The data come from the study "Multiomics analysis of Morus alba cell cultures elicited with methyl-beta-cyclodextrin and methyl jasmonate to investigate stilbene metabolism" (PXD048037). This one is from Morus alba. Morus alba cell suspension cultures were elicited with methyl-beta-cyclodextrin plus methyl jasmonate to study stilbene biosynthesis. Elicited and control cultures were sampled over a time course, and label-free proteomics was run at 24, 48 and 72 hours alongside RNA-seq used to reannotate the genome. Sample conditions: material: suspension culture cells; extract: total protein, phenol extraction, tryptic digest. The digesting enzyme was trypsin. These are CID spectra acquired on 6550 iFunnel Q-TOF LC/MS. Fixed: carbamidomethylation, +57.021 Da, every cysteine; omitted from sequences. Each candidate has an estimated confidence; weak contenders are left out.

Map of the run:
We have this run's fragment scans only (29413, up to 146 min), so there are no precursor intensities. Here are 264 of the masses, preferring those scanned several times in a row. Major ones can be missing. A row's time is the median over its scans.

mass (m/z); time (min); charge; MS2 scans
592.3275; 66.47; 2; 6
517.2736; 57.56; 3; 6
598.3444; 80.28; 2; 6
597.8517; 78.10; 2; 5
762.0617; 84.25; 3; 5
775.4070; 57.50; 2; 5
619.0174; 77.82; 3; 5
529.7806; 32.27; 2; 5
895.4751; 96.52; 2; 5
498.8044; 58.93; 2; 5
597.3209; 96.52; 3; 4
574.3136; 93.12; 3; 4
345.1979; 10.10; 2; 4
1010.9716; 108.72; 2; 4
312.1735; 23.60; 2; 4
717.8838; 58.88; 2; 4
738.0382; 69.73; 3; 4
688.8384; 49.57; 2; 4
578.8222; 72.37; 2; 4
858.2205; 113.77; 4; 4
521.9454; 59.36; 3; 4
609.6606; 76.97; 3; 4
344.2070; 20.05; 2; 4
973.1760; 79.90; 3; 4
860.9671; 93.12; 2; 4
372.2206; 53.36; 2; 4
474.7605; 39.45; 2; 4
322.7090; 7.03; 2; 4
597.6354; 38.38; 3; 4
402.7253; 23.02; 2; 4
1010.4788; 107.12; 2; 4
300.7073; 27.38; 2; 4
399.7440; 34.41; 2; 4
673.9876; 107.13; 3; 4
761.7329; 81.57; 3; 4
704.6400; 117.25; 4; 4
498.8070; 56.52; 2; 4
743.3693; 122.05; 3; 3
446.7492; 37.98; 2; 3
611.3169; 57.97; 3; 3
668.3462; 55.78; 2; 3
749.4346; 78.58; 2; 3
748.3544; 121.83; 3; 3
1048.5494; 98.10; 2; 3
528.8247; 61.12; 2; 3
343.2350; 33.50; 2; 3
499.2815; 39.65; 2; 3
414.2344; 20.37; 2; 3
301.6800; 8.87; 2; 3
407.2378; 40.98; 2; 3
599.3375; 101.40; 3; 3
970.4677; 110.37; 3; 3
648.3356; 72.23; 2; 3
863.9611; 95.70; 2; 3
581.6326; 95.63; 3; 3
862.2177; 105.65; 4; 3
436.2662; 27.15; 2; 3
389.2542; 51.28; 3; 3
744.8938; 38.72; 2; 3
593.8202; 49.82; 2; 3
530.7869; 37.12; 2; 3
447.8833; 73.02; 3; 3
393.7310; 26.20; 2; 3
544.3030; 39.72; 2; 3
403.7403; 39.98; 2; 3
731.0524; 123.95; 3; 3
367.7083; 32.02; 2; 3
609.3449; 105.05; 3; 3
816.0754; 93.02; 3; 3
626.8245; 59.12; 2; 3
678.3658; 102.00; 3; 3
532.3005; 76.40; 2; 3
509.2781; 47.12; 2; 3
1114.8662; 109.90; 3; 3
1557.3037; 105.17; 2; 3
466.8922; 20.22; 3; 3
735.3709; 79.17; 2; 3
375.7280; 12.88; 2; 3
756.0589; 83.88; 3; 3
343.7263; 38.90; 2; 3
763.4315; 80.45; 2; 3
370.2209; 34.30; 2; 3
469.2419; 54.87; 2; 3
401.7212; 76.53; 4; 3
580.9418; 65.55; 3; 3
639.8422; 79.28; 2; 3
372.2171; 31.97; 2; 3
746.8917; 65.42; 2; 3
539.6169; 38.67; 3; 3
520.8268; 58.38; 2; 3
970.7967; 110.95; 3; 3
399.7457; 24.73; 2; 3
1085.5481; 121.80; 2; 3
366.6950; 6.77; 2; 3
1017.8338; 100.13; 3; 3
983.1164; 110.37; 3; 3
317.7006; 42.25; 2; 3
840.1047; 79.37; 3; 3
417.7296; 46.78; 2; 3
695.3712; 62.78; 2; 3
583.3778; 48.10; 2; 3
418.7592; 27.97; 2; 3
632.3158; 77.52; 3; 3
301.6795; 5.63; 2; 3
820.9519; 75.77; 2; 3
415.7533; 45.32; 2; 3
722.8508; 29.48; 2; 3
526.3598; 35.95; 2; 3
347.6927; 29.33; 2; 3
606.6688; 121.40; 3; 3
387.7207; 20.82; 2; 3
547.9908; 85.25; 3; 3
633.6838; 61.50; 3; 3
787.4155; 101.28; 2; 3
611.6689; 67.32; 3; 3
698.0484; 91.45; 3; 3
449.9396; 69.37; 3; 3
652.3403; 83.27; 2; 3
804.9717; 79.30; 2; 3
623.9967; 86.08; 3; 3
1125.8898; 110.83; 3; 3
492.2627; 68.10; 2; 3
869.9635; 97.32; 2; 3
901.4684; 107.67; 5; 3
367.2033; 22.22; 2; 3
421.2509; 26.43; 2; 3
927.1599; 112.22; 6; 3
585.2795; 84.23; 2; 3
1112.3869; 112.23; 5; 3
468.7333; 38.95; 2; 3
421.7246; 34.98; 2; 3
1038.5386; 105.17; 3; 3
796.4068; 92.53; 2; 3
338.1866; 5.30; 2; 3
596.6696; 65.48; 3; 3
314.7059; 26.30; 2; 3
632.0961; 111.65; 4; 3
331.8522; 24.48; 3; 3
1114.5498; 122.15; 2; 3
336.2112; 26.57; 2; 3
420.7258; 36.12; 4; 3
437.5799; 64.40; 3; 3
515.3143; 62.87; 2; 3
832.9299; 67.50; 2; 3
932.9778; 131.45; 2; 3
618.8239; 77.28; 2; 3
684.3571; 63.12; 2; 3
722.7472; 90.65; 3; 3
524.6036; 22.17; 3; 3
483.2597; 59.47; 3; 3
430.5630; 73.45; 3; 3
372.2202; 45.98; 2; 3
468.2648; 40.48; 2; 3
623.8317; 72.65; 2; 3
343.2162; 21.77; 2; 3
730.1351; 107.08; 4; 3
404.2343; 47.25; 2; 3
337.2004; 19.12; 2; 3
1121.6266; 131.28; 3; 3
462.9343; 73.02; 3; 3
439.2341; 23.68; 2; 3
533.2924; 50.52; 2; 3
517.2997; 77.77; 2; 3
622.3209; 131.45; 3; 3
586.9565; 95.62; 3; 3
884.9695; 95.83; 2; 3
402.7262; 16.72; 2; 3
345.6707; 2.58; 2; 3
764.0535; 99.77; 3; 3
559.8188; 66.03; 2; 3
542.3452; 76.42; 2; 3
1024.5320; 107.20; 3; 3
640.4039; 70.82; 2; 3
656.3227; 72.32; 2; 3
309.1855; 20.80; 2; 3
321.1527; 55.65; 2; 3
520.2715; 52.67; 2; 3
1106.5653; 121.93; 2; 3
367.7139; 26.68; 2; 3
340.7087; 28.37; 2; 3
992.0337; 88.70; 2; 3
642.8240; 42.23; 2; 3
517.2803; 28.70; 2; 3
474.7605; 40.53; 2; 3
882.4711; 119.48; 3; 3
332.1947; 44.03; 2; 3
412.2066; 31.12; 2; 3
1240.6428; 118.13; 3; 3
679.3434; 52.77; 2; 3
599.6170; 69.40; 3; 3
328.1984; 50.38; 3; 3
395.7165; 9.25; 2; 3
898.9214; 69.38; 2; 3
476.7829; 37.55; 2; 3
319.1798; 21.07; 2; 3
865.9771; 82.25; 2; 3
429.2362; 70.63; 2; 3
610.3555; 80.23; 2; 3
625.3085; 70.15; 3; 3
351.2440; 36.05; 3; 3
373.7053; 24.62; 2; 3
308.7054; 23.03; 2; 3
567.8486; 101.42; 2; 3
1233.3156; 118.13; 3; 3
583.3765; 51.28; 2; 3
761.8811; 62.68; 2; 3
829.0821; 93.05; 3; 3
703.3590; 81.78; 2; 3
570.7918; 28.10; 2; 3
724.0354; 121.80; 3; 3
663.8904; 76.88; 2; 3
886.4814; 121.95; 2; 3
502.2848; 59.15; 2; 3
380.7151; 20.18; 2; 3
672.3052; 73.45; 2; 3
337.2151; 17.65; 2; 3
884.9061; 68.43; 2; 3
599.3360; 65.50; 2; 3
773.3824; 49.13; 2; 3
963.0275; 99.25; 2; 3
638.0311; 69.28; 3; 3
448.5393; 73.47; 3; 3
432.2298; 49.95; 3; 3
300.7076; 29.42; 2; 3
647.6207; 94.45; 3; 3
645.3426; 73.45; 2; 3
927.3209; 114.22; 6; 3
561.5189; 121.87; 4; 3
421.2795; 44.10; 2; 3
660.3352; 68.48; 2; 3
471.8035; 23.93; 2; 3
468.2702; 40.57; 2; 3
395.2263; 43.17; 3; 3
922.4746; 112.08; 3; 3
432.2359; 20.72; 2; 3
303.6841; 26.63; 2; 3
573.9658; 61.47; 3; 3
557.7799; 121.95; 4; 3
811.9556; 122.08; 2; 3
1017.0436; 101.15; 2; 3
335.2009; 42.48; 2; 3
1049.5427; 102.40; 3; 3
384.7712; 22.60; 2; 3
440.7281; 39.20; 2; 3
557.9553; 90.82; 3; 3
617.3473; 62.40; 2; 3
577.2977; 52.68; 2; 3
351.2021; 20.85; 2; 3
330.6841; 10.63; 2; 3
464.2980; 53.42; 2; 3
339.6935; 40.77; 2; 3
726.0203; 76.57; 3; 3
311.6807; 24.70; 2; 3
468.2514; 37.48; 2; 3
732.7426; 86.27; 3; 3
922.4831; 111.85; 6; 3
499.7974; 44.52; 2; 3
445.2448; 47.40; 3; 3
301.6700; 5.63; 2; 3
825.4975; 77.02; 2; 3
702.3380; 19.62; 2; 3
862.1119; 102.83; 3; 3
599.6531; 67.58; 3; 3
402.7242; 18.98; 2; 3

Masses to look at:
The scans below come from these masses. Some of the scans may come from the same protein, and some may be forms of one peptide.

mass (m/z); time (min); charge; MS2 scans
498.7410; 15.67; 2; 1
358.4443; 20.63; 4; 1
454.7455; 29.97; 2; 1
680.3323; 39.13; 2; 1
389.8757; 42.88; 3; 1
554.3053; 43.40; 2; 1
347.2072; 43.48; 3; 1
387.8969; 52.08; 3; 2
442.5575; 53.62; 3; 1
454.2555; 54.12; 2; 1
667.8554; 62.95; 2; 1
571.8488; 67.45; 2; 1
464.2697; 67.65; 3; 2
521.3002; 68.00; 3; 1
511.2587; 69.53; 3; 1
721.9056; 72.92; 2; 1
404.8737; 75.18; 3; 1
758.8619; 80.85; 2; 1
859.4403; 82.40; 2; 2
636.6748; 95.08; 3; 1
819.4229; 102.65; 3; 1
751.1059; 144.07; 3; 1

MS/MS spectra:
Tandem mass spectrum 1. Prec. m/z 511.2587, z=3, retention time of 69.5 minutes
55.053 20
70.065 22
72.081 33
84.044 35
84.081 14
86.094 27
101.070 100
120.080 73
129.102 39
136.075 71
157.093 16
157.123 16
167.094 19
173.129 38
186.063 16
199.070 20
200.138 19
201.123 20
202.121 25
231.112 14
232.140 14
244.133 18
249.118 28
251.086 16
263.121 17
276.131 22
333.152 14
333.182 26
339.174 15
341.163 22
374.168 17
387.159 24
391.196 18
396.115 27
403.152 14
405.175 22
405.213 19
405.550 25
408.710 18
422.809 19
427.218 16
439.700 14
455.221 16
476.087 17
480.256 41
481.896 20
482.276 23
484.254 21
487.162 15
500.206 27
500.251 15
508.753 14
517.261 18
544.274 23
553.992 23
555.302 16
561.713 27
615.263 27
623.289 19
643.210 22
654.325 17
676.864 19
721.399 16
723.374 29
Match: EFQLYQSGVFTGR
Match confidence: 90%
From: Cysteine proteinase RD21a (L484_027445, W9RY43, Morus notabilis)
Peak annotations: 101.070 -> Q immonium, 120.080 -> F immonium, 136.075 -> Y immonium, 480.256 -> y4, 84.044 -> E-H2O immonium, 72.081 -> V immonium, 723.374 -> y7, 86.094 -> L/I immonium, 333.182 -> y3, 387.159 -> b3-H2O, 405.175 -> b3, 405.213 -> QLY internal, 391.196 -> SGVF internal, 500.251 -> b4-H2O, 232.140 -> y2

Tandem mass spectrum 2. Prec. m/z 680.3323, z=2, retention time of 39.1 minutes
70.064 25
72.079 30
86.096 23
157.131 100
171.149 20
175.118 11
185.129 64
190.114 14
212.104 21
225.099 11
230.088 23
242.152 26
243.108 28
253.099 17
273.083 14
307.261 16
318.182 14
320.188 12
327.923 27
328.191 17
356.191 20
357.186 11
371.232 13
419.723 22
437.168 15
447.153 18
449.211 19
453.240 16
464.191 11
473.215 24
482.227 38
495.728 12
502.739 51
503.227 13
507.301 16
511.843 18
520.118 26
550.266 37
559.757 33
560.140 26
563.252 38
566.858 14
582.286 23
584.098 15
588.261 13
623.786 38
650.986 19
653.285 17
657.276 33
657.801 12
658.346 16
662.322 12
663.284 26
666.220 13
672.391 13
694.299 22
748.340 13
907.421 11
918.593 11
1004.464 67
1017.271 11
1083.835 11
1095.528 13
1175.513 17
Match: LAGNPNVMVCER
Match confidence: 99%
From: 3-deoxy-8-phosphooctulonate synthase (A0A089Q605, Morus alba)
Peak annotations: 157.131 -> a2, 1004.464 -> y8, 185.129 -> b2, 502.739 -> y8^2, 623.786 -> y11^2, 563.252 -> y4, 550.266 -> b6-NH3, 559.757 -> y9^2, 72.079 -> V immonium, 243.108 -> AGN internal, 242.152 -> b3, 70.064 -> P immonium, 86.096 -> L/I immonium, 694.299 -> y5, 212.104 -> NP internal, 356.191 -> b4, 1175.513 -> y10, 453.240 -> b5, 588.261 -> y10^2, 907.421 -> y7, 464.191 -> y3, 175.118 -> y1

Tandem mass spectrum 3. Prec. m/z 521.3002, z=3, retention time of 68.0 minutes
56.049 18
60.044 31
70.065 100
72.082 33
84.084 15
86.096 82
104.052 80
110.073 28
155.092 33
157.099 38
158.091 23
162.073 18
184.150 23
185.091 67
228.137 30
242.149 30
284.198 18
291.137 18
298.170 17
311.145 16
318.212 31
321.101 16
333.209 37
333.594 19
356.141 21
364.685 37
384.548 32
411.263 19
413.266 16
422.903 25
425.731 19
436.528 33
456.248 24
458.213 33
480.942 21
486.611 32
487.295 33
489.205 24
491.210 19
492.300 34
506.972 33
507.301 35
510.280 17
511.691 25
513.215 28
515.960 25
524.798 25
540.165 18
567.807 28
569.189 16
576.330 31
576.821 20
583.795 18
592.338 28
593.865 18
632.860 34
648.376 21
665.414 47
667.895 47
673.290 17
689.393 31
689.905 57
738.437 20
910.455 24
Match: SPLLLQMNPIHKK[+43.0058]
Match confidence: 80%
Not ruled out: SPLLLQMNPIHK[+43.0058]K (prob. 10%)
From: Glutathione S-transferase (L484_002960, W9RU43, Morus notabilis)
Peak annotations for the leading candidate: 70.065 -> P immonium, 86.096 -> L/I immonium, 104.052 -> M immonium, 185.091 -> b2, 665.414 -> y5, 157.099 -> a2, 333.209 -> y5^2, 632.860 -> y10^2, 60.044 -> a1, 318.212 -> y2, 576.330 -> y9^2, 689.393 -> y11^2, 228.137 -> y3^2, 567.807 -> y9-NH3^2, 110.073 -> H immonium, 648.376 -> y5-NH3, 411.263 -> b4, 298.170 -> b3

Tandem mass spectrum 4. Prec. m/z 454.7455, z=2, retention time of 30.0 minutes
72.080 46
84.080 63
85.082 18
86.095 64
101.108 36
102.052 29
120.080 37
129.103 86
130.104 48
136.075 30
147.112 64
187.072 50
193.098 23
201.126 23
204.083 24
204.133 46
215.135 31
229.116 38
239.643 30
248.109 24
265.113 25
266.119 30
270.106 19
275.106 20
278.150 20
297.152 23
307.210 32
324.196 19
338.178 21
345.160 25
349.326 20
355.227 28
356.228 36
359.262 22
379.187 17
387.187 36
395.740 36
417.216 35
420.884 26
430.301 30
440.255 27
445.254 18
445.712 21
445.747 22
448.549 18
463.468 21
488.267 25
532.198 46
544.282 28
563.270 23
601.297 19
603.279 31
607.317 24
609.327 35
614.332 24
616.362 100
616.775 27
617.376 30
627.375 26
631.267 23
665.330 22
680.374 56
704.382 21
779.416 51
Match: VEALSAYR
Match confidence: 90%
From: Complex 1 LYR protein domain-containing protein (L484_006191, W9S1Y8, Morus notabilis)
Peak annotations: 86.095 -> L/I immonium, 680.374 -> y6, 72.080 -> V immonium, 229.116 -> b2, 609.327 -> y5, 136.075 -> Y immonium, 201.126 -> a2, 445.747 -> precursor-H2O^2, 338.178 -> y2

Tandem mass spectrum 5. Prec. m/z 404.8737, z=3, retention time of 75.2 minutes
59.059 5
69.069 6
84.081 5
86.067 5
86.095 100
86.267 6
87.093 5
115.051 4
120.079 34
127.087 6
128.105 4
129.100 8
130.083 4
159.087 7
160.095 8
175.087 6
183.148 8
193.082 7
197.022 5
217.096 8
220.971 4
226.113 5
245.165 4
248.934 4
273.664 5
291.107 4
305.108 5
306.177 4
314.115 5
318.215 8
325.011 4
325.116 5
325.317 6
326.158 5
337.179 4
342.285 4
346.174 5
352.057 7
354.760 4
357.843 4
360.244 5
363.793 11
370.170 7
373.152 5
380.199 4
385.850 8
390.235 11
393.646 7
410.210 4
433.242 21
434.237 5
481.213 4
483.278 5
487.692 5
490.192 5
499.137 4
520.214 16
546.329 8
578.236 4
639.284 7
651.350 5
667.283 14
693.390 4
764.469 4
Match: FWADFIDK[+43.0058]K
Match confidence: 75%
Not ruled out: FWADFIDKK[+43.0058] (prob. 15%)
From: Glutathione S-transferase (L484_002960, W9RU43, Morus notabilis)
Peak annotations for the leading candidate: 86.095 -> L/I immonium, 120.079 -> F immonium, 433.242 -> y3, 520.214 -> b4, 667.283 -> b5, 129.100 -> y1-H2O, 318.215 -> y2, 546.329 -> y4, 84.081 -> K-NH3 immonium, 373.152 -> WAD internal, 273.664 -> y4^2, 693.390 -> y5

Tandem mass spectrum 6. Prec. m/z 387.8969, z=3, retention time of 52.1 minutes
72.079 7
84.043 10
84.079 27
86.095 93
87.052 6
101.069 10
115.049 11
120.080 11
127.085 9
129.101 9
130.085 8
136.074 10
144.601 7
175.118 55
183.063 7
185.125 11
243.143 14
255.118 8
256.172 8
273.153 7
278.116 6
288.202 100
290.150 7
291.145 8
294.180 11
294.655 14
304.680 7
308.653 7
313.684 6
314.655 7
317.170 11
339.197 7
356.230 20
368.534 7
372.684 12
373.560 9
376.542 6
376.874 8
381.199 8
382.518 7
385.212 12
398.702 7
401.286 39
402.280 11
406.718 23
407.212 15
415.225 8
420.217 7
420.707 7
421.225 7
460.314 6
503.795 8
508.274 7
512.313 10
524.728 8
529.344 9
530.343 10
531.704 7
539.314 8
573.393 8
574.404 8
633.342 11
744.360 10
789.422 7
Match: LREAYQILR
Match confidence: 45%
Not ruled out: LREAYQLIR (prob. 45%)
From: Pentatricopeptide repeat-containing protein (L484_001796, W9RVH5, Morus notabilis)
Peak annotations for the leading candidate: 288.202 -> y2, 86.095 -> L/I immonium, 175.118 -> y1, 401.286 -> y3, 372.684 -> b6-NH3^2, 317.170 -> b5^2, 744.360 -> b6-NH3, 101.069 -> Q immonium, 512.313 -> y4-NH3, 136.074 -> Y immonium, 529.344 -> y4, 127.085 -> b2-NH3^2, 381.199 -> b6^2, 308.653 -> b5-NH3^2

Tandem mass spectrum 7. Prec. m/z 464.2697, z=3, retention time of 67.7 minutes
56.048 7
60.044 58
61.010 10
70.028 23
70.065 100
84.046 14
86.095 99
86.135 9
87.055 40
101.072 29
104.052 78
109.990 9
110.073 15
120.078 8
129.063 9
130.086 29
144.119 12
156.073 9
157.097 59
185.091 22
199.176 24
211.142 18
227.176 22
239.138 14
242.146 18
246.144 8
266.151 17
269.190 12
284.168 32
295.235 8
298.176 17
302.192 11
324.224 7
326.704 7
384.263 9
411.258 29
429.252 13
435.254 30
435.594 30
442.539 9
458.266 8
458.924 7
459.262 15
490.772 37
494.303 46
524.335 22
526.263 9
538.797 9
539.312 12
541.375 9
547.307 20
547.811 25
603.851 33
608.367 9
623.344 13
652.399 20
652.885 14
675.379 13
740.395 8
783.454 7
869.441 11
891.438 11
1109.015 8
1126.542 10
Match: SPLLLQMNPIHK
Match confidence: 99%
From: Glutathione S-transferase (L484_002960, W9RU43, Morus notabilis)
Peak annotations: 70.065 -> P immonium, 86.095 -> L/I immonium, 104.052 -> M immonium, 157.097 -> a2, 60.044 -> a1, 494.303 -> y4, 87.055 -> N immonium, 490.772 -> y8^2, 603.851 -> y10^2, 284.168 -> y2, 435.254 -> y11^3, 130.086 -> y1-NH3, 411.258 -> b4, 547.811 -> y9^2 13C, 524.335 -> b5, 227.176 -> LL internal, 185.091 -> b2, 652.399 -> b6, 547.307 -> y9^2, 242.146 -> LQ internal, 211.142 -> PL internal, 298.176 -> b3, 110.073 -> H immonium, 538.797 -> y9-NH3^2, 458.266 -> precursor-H2O^3, 324.224 -> PLL internal, 783.454 -> b7

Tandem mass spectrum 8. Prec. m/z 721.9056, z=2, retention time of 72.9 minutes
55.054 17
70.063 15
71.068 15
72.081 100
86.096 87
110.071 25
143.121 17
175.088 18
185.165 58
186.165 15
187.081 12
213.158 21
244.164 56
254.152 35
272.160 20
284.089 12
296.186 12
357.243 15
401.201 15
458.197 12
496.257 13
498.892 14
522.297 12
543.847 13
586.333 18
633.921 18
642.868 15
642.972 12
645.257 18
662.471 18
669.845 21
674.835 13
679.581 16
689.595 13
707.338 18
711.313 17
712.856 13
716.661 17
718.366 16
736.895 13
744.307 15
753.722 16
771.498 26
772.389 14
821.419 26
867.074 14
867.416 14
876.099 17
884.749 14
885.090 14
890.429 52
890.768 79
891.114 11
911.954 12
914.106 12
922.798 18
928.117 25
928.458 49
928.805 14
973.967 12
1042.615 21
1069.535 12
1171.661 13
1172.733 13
Match: ASLEN[+0.9840]GVLTVTIPK
Match confidence: 30%
From: Uncharacterized protein (L484_000338, W9T1P1, Morus notabilis), if the peptide is right
Peak annotations: 72.081 -> V immonium, 86.096 -> L/I immonium, 244.164 -> y2, 254.152 -> b3-H2O, 771.498 -> y7, 1042.615 -> y10, 272.160 -> b3, 586.333 -> y11^2, 70.063 -> P immonium, 357.243 -> y3, 642.868 -> y12^2, 401.201 -> b4, 1171.661 -> y11, 1069.535 -> b11-NH3

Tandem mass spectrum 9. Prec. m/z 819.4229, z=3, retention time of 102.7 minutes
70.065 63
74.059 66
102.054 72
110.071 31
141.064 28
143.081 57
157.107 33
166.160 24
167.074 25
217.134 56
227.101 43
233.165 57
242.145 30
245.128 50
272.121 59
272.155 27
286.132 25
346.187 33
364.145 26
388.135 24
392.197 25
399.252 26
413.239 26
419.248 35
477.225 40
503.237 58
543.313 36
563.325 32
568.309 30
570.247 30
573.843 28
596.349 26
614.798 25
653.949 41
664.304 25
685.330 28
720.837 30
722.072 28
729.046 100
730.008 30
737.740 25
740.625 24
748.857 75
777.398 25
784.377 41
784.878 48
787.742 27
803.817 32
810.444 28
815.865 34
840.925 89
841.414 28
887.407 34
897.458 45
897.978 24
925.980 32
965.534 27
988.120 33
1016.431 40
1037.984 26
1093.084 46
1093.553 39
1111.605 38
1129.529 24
Match: AAEPFFLLAGPNVIESEDHIMR
Match confidence: 90%
From: 3-deoxy-8-phosphooctulonate synthase (A0A089Q605, Morus alba)
Peak annotations: 840.925 -> y15^2, 748.857 -> y13^2, 102.054 -> E immonium, 70.065 -> P immonium, 272.121 -> b3, 143.081 -> b2, 784.878 -> y14^2 13C, 897.458 -> y16^2, 784.377 -> y14^2, 1016.431 -> y8, 419.248 -> y3, 887.407 -> y7, 157.107 -> y1-H2O, 110.071 -> H immonium, 392.197 -> PFF internal, 614.798 -> y10^2, 1129.529 -> y9

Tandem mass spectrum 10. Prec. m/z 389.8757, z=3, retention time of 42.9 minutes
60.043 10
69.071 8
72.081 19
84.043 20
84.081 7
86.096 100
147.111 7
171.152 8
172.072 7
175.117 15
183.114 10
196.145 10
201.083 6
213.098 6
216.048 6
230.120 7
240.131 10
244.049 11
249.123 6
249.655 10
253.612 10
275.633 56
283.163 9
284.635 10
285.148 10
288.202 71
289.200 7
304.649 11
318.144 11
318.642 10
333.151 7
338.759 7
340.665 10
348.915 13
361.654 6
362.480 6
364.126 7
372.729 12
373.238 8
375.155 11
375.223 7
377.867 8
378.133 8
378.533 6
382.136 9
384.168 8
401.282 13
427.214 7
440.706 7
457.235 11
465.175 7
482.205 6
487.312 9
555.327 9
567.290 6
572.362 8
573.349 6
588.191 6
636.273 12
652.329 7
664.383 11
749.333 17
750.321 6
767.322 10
Match: EDHTIGNILR
Match confidence: 95%
From: DNA-directed RNA polymerase RBP11-like dimerisation domain-containing protein (L484_004214, W9RE93, Morus notabilis)
Peak annotations: 86.096 -> L/I immonium, 288.202 -> y2, 84.043 -> E-H2O immonium, 749.333 -> b7-H2O, 175.117 -> y1, 401.282 -> y3, 318.144 -> b6-H2O^2, 375.155 -> b7-H2O^2, 249.655 -> y4-NH3^2, 767.322 -> b7, 555.327 -> y5-NH3, 382.136 -> b3, 384.168 -> b7^2, 572.362 -> y5, 465.175 -> b4-H2O, 440.706 -> b8^2, 364.126 -> b3-H2O

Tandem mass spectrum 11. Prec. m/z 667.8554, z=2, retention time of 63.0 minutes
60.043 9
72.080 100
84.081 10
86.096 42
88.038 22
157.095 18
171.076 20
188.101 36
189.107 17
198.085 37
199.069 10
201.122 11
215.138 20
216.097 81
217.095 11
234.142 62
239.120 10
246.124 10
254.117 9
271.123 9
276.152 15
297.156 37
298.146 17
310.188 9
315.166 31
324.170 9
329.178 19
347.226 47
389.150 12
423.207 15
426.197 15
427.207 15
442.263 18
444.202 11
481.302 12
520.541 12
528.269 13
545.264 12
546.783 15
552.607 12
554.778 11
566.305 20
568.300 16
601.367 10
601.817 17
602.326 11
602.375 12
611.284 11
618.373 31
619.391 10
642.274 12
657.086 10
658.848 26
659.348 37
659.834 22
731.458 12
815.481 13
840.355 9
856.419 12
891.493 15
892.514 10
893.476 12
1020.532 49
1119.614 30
Match: NTVECITGIISK
Match confidence: 99%
From: Acetohydroxy-acid reductoisomerase (L484_004803, W9R9X3, Morus notabilis)
Peak annotations: 72.080 -> V immonium, 216.097 -> b2, 234.142 -> y2, 1020.532 -> y9, 347.226 -> y3, 86.096 -> L/I immonium, 198.085 -> b2-H2O, 297.156 -> b3-H2O, 659.348 -> precursor-NH3^2, 188.101 -> a2, 315.166 -> b3, 618.373 -> y6, 1119.614 -> y10, 658.848 -> precursor-H2O^2, 215.138 -> IT internal, 601.817 -> y11-H2O^2, 891.493 -> y8, 426.197 -> b4-H2O, 731.458 -> y7, 444.202 -> b4, 201.122 -> TV internal, 602.326 -> y11-NH3^2, 199.069 -> b2-NH3, 84.081 -> K-NH3 immonium, 60.043 -> S immonium

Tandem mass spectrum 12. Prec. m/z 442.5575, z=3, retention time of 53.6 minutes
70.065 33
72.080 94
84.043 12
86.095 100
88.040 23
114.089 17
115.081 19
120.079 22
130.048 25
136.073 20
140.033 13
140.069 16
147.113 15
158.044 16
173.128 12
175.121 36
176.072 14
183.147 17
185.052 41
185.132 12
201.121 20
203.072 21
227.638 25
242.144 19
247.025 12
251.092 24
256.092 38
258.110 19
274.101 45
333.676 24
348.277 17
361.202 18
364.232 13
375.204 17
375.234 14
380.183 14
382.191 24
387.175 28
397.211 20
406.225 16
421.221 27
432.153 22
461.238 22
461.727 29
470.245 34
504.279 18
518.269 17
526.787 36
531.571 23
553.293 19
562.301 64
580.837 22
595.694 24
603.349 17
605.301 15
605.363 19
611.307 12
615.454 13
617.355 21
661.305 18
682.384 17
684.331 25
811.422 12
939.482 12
Match: DSALQEAHLWR
Match confidence: 99%
From: PH domain-containing protein (L484_013293, W9R3A2, Morus notabilis)
Peak annotations: 86.095 -> L/I immonium, 562.301 -> y9^2, 274.101 -> b3, 185.052 -> b2-H2O, 256.092 -> b3-H2O, 175.121 -> y1, 526.787 -> y8^2, 470.245 -> y7^2, 461.727 -> y7-NH3^2, 88.040 -> a1, 461.238 -> y7-H2O^2, 397.211 -> y6-H2O^2, 553.293 -> y9-H2O^2, 361.202 -> y2, 682.384 -> y5, 375.204 -> y9^3, 518.269 -> y8-NH3^2, 811.422 -> y6, 939.482 -> y7

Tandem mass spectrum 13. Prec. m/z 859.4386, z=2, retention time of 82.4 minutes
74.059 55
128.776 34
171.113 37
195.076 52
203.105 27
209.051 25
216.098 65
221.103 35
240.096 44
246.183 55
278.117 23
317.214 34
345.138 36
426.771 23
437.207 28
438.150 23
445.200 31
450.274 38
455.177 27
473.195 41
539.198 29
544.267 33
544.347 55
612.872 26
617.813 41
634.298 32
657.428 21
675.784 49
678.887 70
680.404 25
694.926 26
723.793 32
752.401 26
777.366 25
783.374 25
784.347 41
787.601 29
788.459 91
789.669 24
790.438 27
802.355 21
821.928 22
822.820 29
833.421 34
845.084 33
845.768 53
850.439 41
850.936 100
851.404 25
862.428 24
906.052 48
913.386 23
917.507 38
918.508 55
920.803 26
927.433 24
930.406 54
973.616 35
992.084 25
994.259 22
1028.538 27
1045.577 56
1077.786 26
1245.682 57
Match: TNEQTVQEMLNLAVK
Match confidence: 99%
From: 26S proteasome non-ATPase regulatory subunit 14 (L484_003377, W9R085, Morus notabilis)
Peak annotations: 850.936 -> precursor-NH3^2, 788.459 -> y7, 216.098 -> b2, 1245.682 -> y11, 1045.577 -> y9, 246.183 -> y2, 544.347 -> y5, 74.059 -> a1, 930.406 -> b8, 850.439 -> precursor-H2O^2, 473.195 -> b4, 784.347 -> b7-NH3, 917.507 -> y8, 345.138 -> b3, 317.214 -> y3, 445.200 -> a4, 1028.538 -> y9-NH3, 783.374 -> b7-H2O, 913.386 -> b8-NH3, 657.428 -> y6

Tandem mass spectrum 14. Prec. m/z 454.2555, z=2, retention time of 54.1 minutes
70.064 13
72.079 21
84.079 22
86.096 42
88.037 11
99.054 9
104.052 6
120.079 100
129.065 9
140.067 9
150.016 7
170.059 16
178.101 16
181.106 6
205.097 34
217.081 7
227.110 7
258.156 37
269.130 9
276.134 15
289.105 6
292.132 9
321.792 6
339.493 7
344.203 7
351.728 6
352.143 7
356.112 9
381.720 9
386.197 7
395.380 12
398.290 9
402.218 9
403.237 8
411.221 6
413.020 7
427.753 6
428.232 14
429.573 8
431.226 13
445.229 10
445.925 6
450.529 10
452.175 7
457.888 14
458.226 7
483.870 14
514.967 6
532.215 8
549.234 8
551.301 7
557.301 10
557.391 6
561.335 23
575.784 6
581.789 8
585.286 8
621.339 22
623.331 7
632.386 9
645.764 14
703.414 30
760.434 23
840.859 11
Match: FGAAMALVK
Match confidence: 95%
From: Pleckstrin homology domain-containing family A member 8 (L484_027137, W9SBM5, Morus notabilis)
Peak annotations: 120.079 -> F immonium, 86.096 -> L/I immonium, 205.097 -> b2, 703.414 -> y7, 561.335 -> y5, 760.434 -> y8, 84.079 -> K-NH3 immonium, 72.079 -> V immonium, 276.134 -> b3, 632.386 -> y6, 104.052 -> M immonium

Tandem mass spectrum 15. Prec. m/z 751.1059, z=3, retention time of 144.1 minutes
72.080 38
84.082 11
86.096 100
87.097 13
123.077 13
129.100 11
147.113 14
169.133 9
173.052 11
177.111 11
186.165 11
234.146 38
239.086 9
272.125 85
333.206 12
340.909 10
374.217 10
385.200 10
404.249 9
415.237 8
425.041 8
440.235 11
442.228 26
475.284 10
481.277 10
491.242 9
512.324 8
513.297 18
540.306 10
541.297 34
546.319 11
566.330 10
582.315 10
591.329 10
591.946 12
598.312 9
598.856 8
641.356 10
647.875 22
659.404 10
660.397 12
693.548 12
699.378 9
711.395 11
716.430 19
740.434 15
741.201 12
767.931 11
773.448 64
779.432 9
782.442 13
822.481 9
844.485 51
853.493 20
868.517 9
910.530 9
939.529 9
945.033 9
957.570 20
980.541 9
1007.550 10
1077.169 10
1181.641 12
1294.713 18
Match: DGVIGVGIAATAVGLIAGGIAAAVSK
Match confidence: 99%
From: Mitochondrial fission 1 protein (L484_002548, W9S2K9, Morus notabilis)
Peak annotations: 86.096 -> L/I immonium, 272.125 -> b3, 773.448 -> y9, 844.485 -> y10, 72.080 -> V immonium, 234.146 -> y2, 541.297 -> b6, 442.228 -> b5, 853.493 -> b10, 957.570 -> y11, 716.430 -> y8, 1294.713 -> b15, 147.113 -> y1, 782.442 -> b9, 1181.641 -> b14, 546.319 -> y6, 129.100 -> y1-H2O, 711.395 -> b8, 84.082 -> K-NH3 immonium, 659.404 -> y7, 475.284 -> y5, 1007.550 -> b12-H2O, 404.249 -> y4, 598.312 -> b7

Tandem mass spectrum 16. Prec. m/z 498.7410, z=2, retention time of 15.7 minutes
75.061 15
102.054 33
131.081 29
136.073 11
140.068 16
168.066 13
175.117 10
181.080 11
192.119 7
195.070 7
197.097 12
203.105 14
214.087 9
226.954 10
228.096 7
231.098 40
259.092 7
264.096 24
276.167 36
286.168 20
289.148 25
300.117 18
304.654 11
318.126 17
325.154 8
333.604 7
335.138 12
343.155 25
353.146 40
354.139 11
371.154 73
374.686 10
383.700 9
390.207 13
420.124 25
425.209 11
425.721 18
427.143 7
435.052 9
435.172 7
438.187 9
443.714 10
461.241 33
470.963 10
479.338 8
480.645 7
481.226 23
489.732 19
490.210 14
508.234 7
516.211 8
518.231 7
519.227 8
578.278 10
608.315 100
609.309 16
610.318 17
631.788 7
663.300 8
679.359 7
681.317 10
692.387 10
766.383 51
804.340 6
Match: ETSAFANTR
Match confidence: 99%
From: Uncharacterized protein (L484_000338, W9T1P1, Morus notabilis)
Peak annotations: 608.315 -> y5, 371.154 -> b4-H2O, 766.383 -> y7, 231.098 -> b2, 276.167 -> y2, 102.054 -> a1, 461.241 -> y4, 489.732 -> precursor-H2O^2, 300.117 -> b3-H2O, 318.126 -> b3, 203.105 -> a2, 390.207 -> y3, 425.209 -> y8-H2O^2, 374.686 -> y7-H2O^2, 175.117 -> y1, 383.700 -> y7^2, 679.359 -> y6, 518.231 -> b5-H2O, 804.340 -> b8-H2O

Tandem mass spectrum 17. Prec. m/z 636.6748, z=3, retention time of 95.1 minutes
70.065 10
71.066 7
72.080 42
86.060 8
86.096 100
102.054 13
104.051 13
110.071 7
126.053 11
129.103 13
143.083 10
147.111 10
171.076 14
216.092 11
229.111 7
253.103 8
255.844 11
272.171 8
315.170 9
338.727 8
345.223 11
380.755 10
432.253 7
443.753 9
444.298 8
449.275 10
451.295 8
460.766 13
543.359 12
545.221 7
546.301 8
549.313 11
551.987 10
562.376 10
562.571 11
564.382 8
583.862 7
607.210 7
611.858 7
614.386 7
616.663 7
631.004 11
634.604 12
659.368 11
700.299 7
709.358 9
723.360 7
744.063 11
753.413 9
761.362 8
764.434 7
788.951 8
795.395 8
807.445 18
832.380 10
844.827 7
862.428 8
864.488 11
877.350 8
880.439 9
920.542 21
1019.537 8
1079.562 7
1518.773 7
Match: NTVECITGIISK[+43.0058]TISTK
Match confidence: 35%
From: Acetohydroxy-acid reductoisomerase (L484_004803, W9R9X3, Morus notabilis), if the peptide is right
Peak annotations: 86.096 -> L/I immonium, 72.080 -> V immonium, 920.542 -> y8, 807.445 -> y7, 460.766 -> y8^2, 102.054 -> E immonium, 631.004 -> precursor-NH3^3, 549.313 -> y5, 216.092 -> b2, 147.111 -> y1, 315.170 -> b3, 700.299 -> b6-NH3

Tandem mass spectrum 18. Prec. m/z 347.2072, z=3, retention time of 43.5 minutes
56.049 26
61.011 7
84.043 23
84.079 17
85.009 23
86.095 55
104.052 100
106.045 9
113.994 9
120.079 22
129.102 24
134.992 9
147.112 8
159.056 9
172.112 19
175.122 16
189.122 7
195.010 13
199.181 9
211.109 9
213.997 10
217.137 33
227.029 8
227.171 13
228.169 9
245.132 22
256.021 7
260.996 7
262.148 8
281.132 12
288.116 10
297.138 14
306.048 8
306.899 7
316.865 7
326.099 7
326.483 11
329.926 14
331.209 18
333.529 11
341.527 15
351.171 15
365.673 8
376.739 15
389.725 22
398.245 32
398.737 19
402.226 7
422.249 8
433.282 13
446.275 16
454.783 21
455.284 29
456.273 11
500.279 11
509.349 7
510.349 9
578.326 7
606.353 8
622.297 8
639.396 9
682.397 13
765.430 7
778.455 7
Match: MLLNLHK[+43.0058]K
Match confidence: 85%
From: 26S proteasome non-ATPase regulatory subunit 14 (L484_003377, W9R085, Morus notabilis)
Peak annotations: 104.052 -> M immonium, 86.095 -> L/I immonium, 217.137 -> a2, 398.245 -> y6^2, 129.102 -> y1-H2O, 389.725 -> y6-NH3^2, 245.132 -> b2, 454.783 -> y7^2, 446.275 -> y7-NH3^2, 341.527 -> precursor-NH3^3, 682.397 -> y5, 147.112 -> y1, 422.249 -> LHK[+43.0058] internal, 778.455 -> y6-NH3

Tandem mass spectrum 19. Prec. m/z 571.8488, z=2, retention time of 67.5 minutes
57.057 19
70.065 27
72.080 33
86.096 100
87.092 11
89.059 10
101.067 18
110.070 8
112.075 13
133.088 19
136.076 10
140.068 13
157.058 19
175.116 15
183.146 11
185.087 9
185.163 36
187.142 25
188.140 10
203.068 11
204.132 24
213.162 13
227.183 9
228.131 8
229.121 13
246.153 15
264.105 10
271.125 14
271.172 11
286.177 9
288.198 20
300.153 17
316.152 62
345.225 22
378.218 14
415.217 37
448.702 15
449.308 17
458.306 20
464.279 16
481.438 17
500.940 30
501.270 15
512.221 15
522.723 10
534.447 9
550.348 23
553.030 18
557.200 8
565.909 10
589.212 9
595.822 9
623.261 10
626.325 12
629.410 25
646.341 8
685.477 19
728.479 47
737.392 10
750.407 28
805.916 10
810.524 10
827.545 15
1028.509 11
Match: SDIVVK[+43.0058]IGLR
Match confidence: 90%
From: Acetohydroxy-acid reductoisomerase (L484_004803, W9R9X3, Morus notabilis)
Peak annotations: 86.096 -> L/I immonium, 316.152 -> b3, 728.479 -> y6, 415.217 -> b4, 72.080 -> V immonium, 629.410 -> y5, 345.225 -> y3, 288.198 -> y2, 458.306 -> y4, 175.116 -> y1, 827.545 -> y7, 271.172 -> y2-NH3, 203.068 -> b2, 810.524 -> y7-NH3

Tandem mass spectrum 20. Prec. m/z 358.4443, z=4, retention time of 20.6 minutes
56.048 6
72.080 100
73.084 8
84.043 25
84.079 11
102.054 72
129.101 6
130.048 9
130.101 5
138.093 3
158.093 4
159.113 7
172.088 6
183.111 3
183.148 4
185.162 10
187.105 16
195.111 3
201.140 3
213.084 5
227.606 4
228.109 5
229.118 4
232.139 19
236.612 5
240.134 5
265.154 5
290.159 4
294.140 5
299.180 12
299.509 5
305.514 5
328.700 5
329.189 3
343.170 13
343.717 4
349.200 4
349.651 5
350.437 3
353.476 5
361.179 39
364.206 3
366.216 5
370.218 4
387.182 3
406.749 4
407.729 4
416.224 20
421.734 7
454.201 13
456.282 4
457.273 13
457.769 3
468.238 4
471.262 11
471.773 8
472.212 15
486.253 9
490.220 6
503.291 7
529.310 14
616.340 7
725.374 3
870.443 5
Match: KEEVKVEVEEGR
Match confidence: 99%
From: Uncharacterized protein (L484_000338, W9T1P1, Morus notabilis)
Peak annotations: 72.080 -> V immonium, 102.054 -> E immonium, 361.179 -> y3, 84.043 -> E-H2O immonium, 232.139 -> y2, 472.212 -> y4-H2O, 343.170 -> y3-H2O, 471.262 -> b8^2, 84.079 -> K-NH3 immonium, 486.253 -> b4, 73.084 -> V immonium 13C, 421.734 -> b7^2, 490.220 -> y4, 172.088 -> y3-H2O^2, 240.134 -> b2-H2O, 236.612 -> y4-H2O^2, 468.238 -> b4-H2O, 158.093 -> y1-NH3, 387.182 -> b3

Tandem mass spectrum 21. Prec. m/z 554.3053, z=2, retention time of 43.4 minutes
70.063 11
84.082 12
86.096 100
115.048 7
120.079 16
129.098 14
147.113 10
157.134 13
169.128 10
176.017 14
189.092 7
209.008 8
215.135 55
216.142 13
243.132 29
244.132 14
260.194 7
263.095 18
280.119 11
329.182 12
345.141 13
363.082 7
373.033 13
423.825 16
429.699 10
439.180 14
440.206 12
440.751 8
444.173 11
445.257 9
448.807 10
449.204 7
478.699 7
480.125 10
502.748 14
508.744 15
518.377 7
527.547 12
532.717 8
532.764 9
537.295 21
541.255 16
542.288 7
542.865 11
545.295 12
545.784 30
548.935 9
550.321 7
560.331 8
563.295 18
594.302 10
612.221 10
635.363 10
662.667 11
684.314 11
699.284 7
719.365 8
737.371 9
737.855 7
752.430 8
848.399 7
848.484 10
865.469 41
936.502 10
Match: LENTINYIK
Match confidence: 90%
From: V-type proton ATPase subunit D (L484_000107, W9SN12, Morus notabilis)
Peak annotations: 86.096 -> L/I immonium, 215.135 -> a2, 865.469 -> y7, 545.784 -> precursor-NH3^2, 243.132 -> b2, 537.295 -> y4, 440.206 -> b4-H2O, 329.182 -> a3, 545.295 -> precursor-H2O^2, 147.113 -> y1, 848.399 -> b7, 260.194 -> y2

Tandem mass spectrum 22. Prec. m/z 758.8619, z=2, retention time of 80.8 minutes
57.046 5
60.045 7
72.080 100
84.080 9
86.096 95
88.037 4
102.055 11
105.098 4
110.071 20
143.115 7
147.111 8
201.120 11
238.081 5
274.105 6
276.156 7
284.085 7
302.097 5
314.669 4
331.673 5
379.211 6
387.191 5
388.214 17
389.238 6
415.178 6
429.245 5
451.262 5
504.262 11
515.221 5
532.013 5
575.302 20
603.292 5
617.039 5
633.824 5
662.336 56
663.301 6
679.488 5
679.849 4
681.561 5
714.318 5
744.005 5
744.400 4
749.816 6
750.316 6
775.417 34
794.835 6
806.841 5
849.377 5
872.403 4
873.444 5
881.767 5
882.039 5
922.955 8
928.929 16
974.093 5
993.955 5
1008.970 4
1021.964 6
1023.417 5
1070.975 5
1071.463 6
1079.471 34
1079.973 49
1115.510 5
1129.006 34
Match: no reliable match

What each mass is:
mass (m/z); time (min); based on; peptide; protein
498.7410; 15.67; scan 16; ETSAFANTR; Uncharacterized protein (W9T1P1)
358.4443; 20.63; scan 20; KEEVKVEVEEGR; Uncharacterized protein (W9T1P1)
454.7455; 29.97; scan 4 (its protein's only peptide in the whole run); VEALSAYR; Complex 1 LYR protein domain-containing protein (W9S1Y8) (rests on one peptide)
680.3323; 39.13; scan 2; LAGNPNVMVCER; 3-deoxy-8-phosphooctulonate synthase (A0A089Q605)
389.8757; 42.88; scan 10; EDHTIGNILR; DNA-directed RNA polymerase RBP11-like dimerisation domain-containing protein (W9RE93)
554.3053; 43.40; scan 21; LENTINYIK; V-type proton ATPase subunit D (W9SN12)
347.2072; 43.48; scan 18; MLLNLHK[+43.0058]K; 26S proteasome non-ATPase regulatory subunit 14 (W9R085)
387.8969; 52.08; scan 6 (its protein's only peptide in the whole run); LREAYQILR (I or L uncertain); Pentatricopeptide repeat-containing protein (W9RVH5) (rests on one peptide)
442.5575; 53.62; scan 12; DSALQEAHLWR; PH domain-containing protein (W9R3A2)
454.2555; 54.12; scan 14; FGAAMALVK; Pleckstrin homology domain-containing family A member 8 (W9SBM5)
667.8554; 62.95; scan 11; NTVECITGIISK; Acetohydroxy-acid reductoisomerase (W9R9X3)
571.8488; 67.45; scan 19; SDIVVK[+43.0058]IGLR; Acetohydroxy-acid reductoisomerase (W9R9X3)
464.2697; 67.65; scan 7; SPLLLQMNPIHK; Glutathione S-transferase (W9RU43)
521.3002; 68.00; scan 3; SPLLLQMNPIHKK[+43.0058] (site uncertain); Glutathione S-transferase (W9RU43)
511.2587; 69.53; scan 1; EFQLYQSGVFTGR; Cysteine proteinase RD21a (W9RY43)
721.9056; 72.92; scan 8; ASLEN[+0.9840]GVLTVTIPK (only a guess); Uncharacterized protein (W9T1P1), if the peptide is right
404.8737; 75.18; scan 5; FWADFIDK[+43.0058]K (site uncertain); Glutathione S-transferase (W9RU43)
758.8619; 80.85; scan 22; no label; -
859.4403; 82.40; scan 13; TNEQTVQEMLNLAVK; 26S proteasome non-ATPase regulatory subunit 14 (W9R085)
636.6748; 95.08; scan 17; NTVECITGIISK[+43.0058]TISTK (only a guess); Acetohydroxy-acid reductoisomerase (W9R9X3), if the peptide is right
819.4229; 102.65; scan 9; AAEPFFLLAGPNVIESEDHIMR; 3-deoxy-8-phosphooctulonate synthase (A0A089Q605)
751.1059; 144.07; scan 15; DGVIGVGIAATAVGLIAGGIAAAVSK; Mitochondrial fission 1 protein (W9S2K9)

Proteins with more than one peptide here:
- Scans 2 and 9: 2 peptides of 3-deoxy-8-phosphooctulonate synthase (A0A089Q605, Morus alba). These scans cover residues 13-34 and 154-165 of its 289 residues.
- Scans 3, 5 and 7: 3 peptides of Glutathione S-transferase (L484_002960, W9RU43, Morus notabilis). These scans cover residues 40-52 and 96-104 of its 218 residues.
- Scans 11 and 19: 2 peptides of Acetohydroxy-acid reductoisomerase (L484_004803, W9R9X3, Morus notabilis). These scans cover residues 139-148 and 337-348 of its 427 residues. Scan 17 may belong here too.
- Scans 13 and 18: 2 peptides of 26S proteasome non-ATPase regulatory subunit 14 (L484_003377, W9R085, Morus notabilis). These scans cover residues 217-224 and 241-255 of its 310 residues.
- Scans 16 and 20: 2 peptides of Uncharacterized protein (L484_000338, W9T1P1, Morus notabilis). These scans cover residues 44-52 and 73-84 of its 161 residues. Scan 8 may belong here too.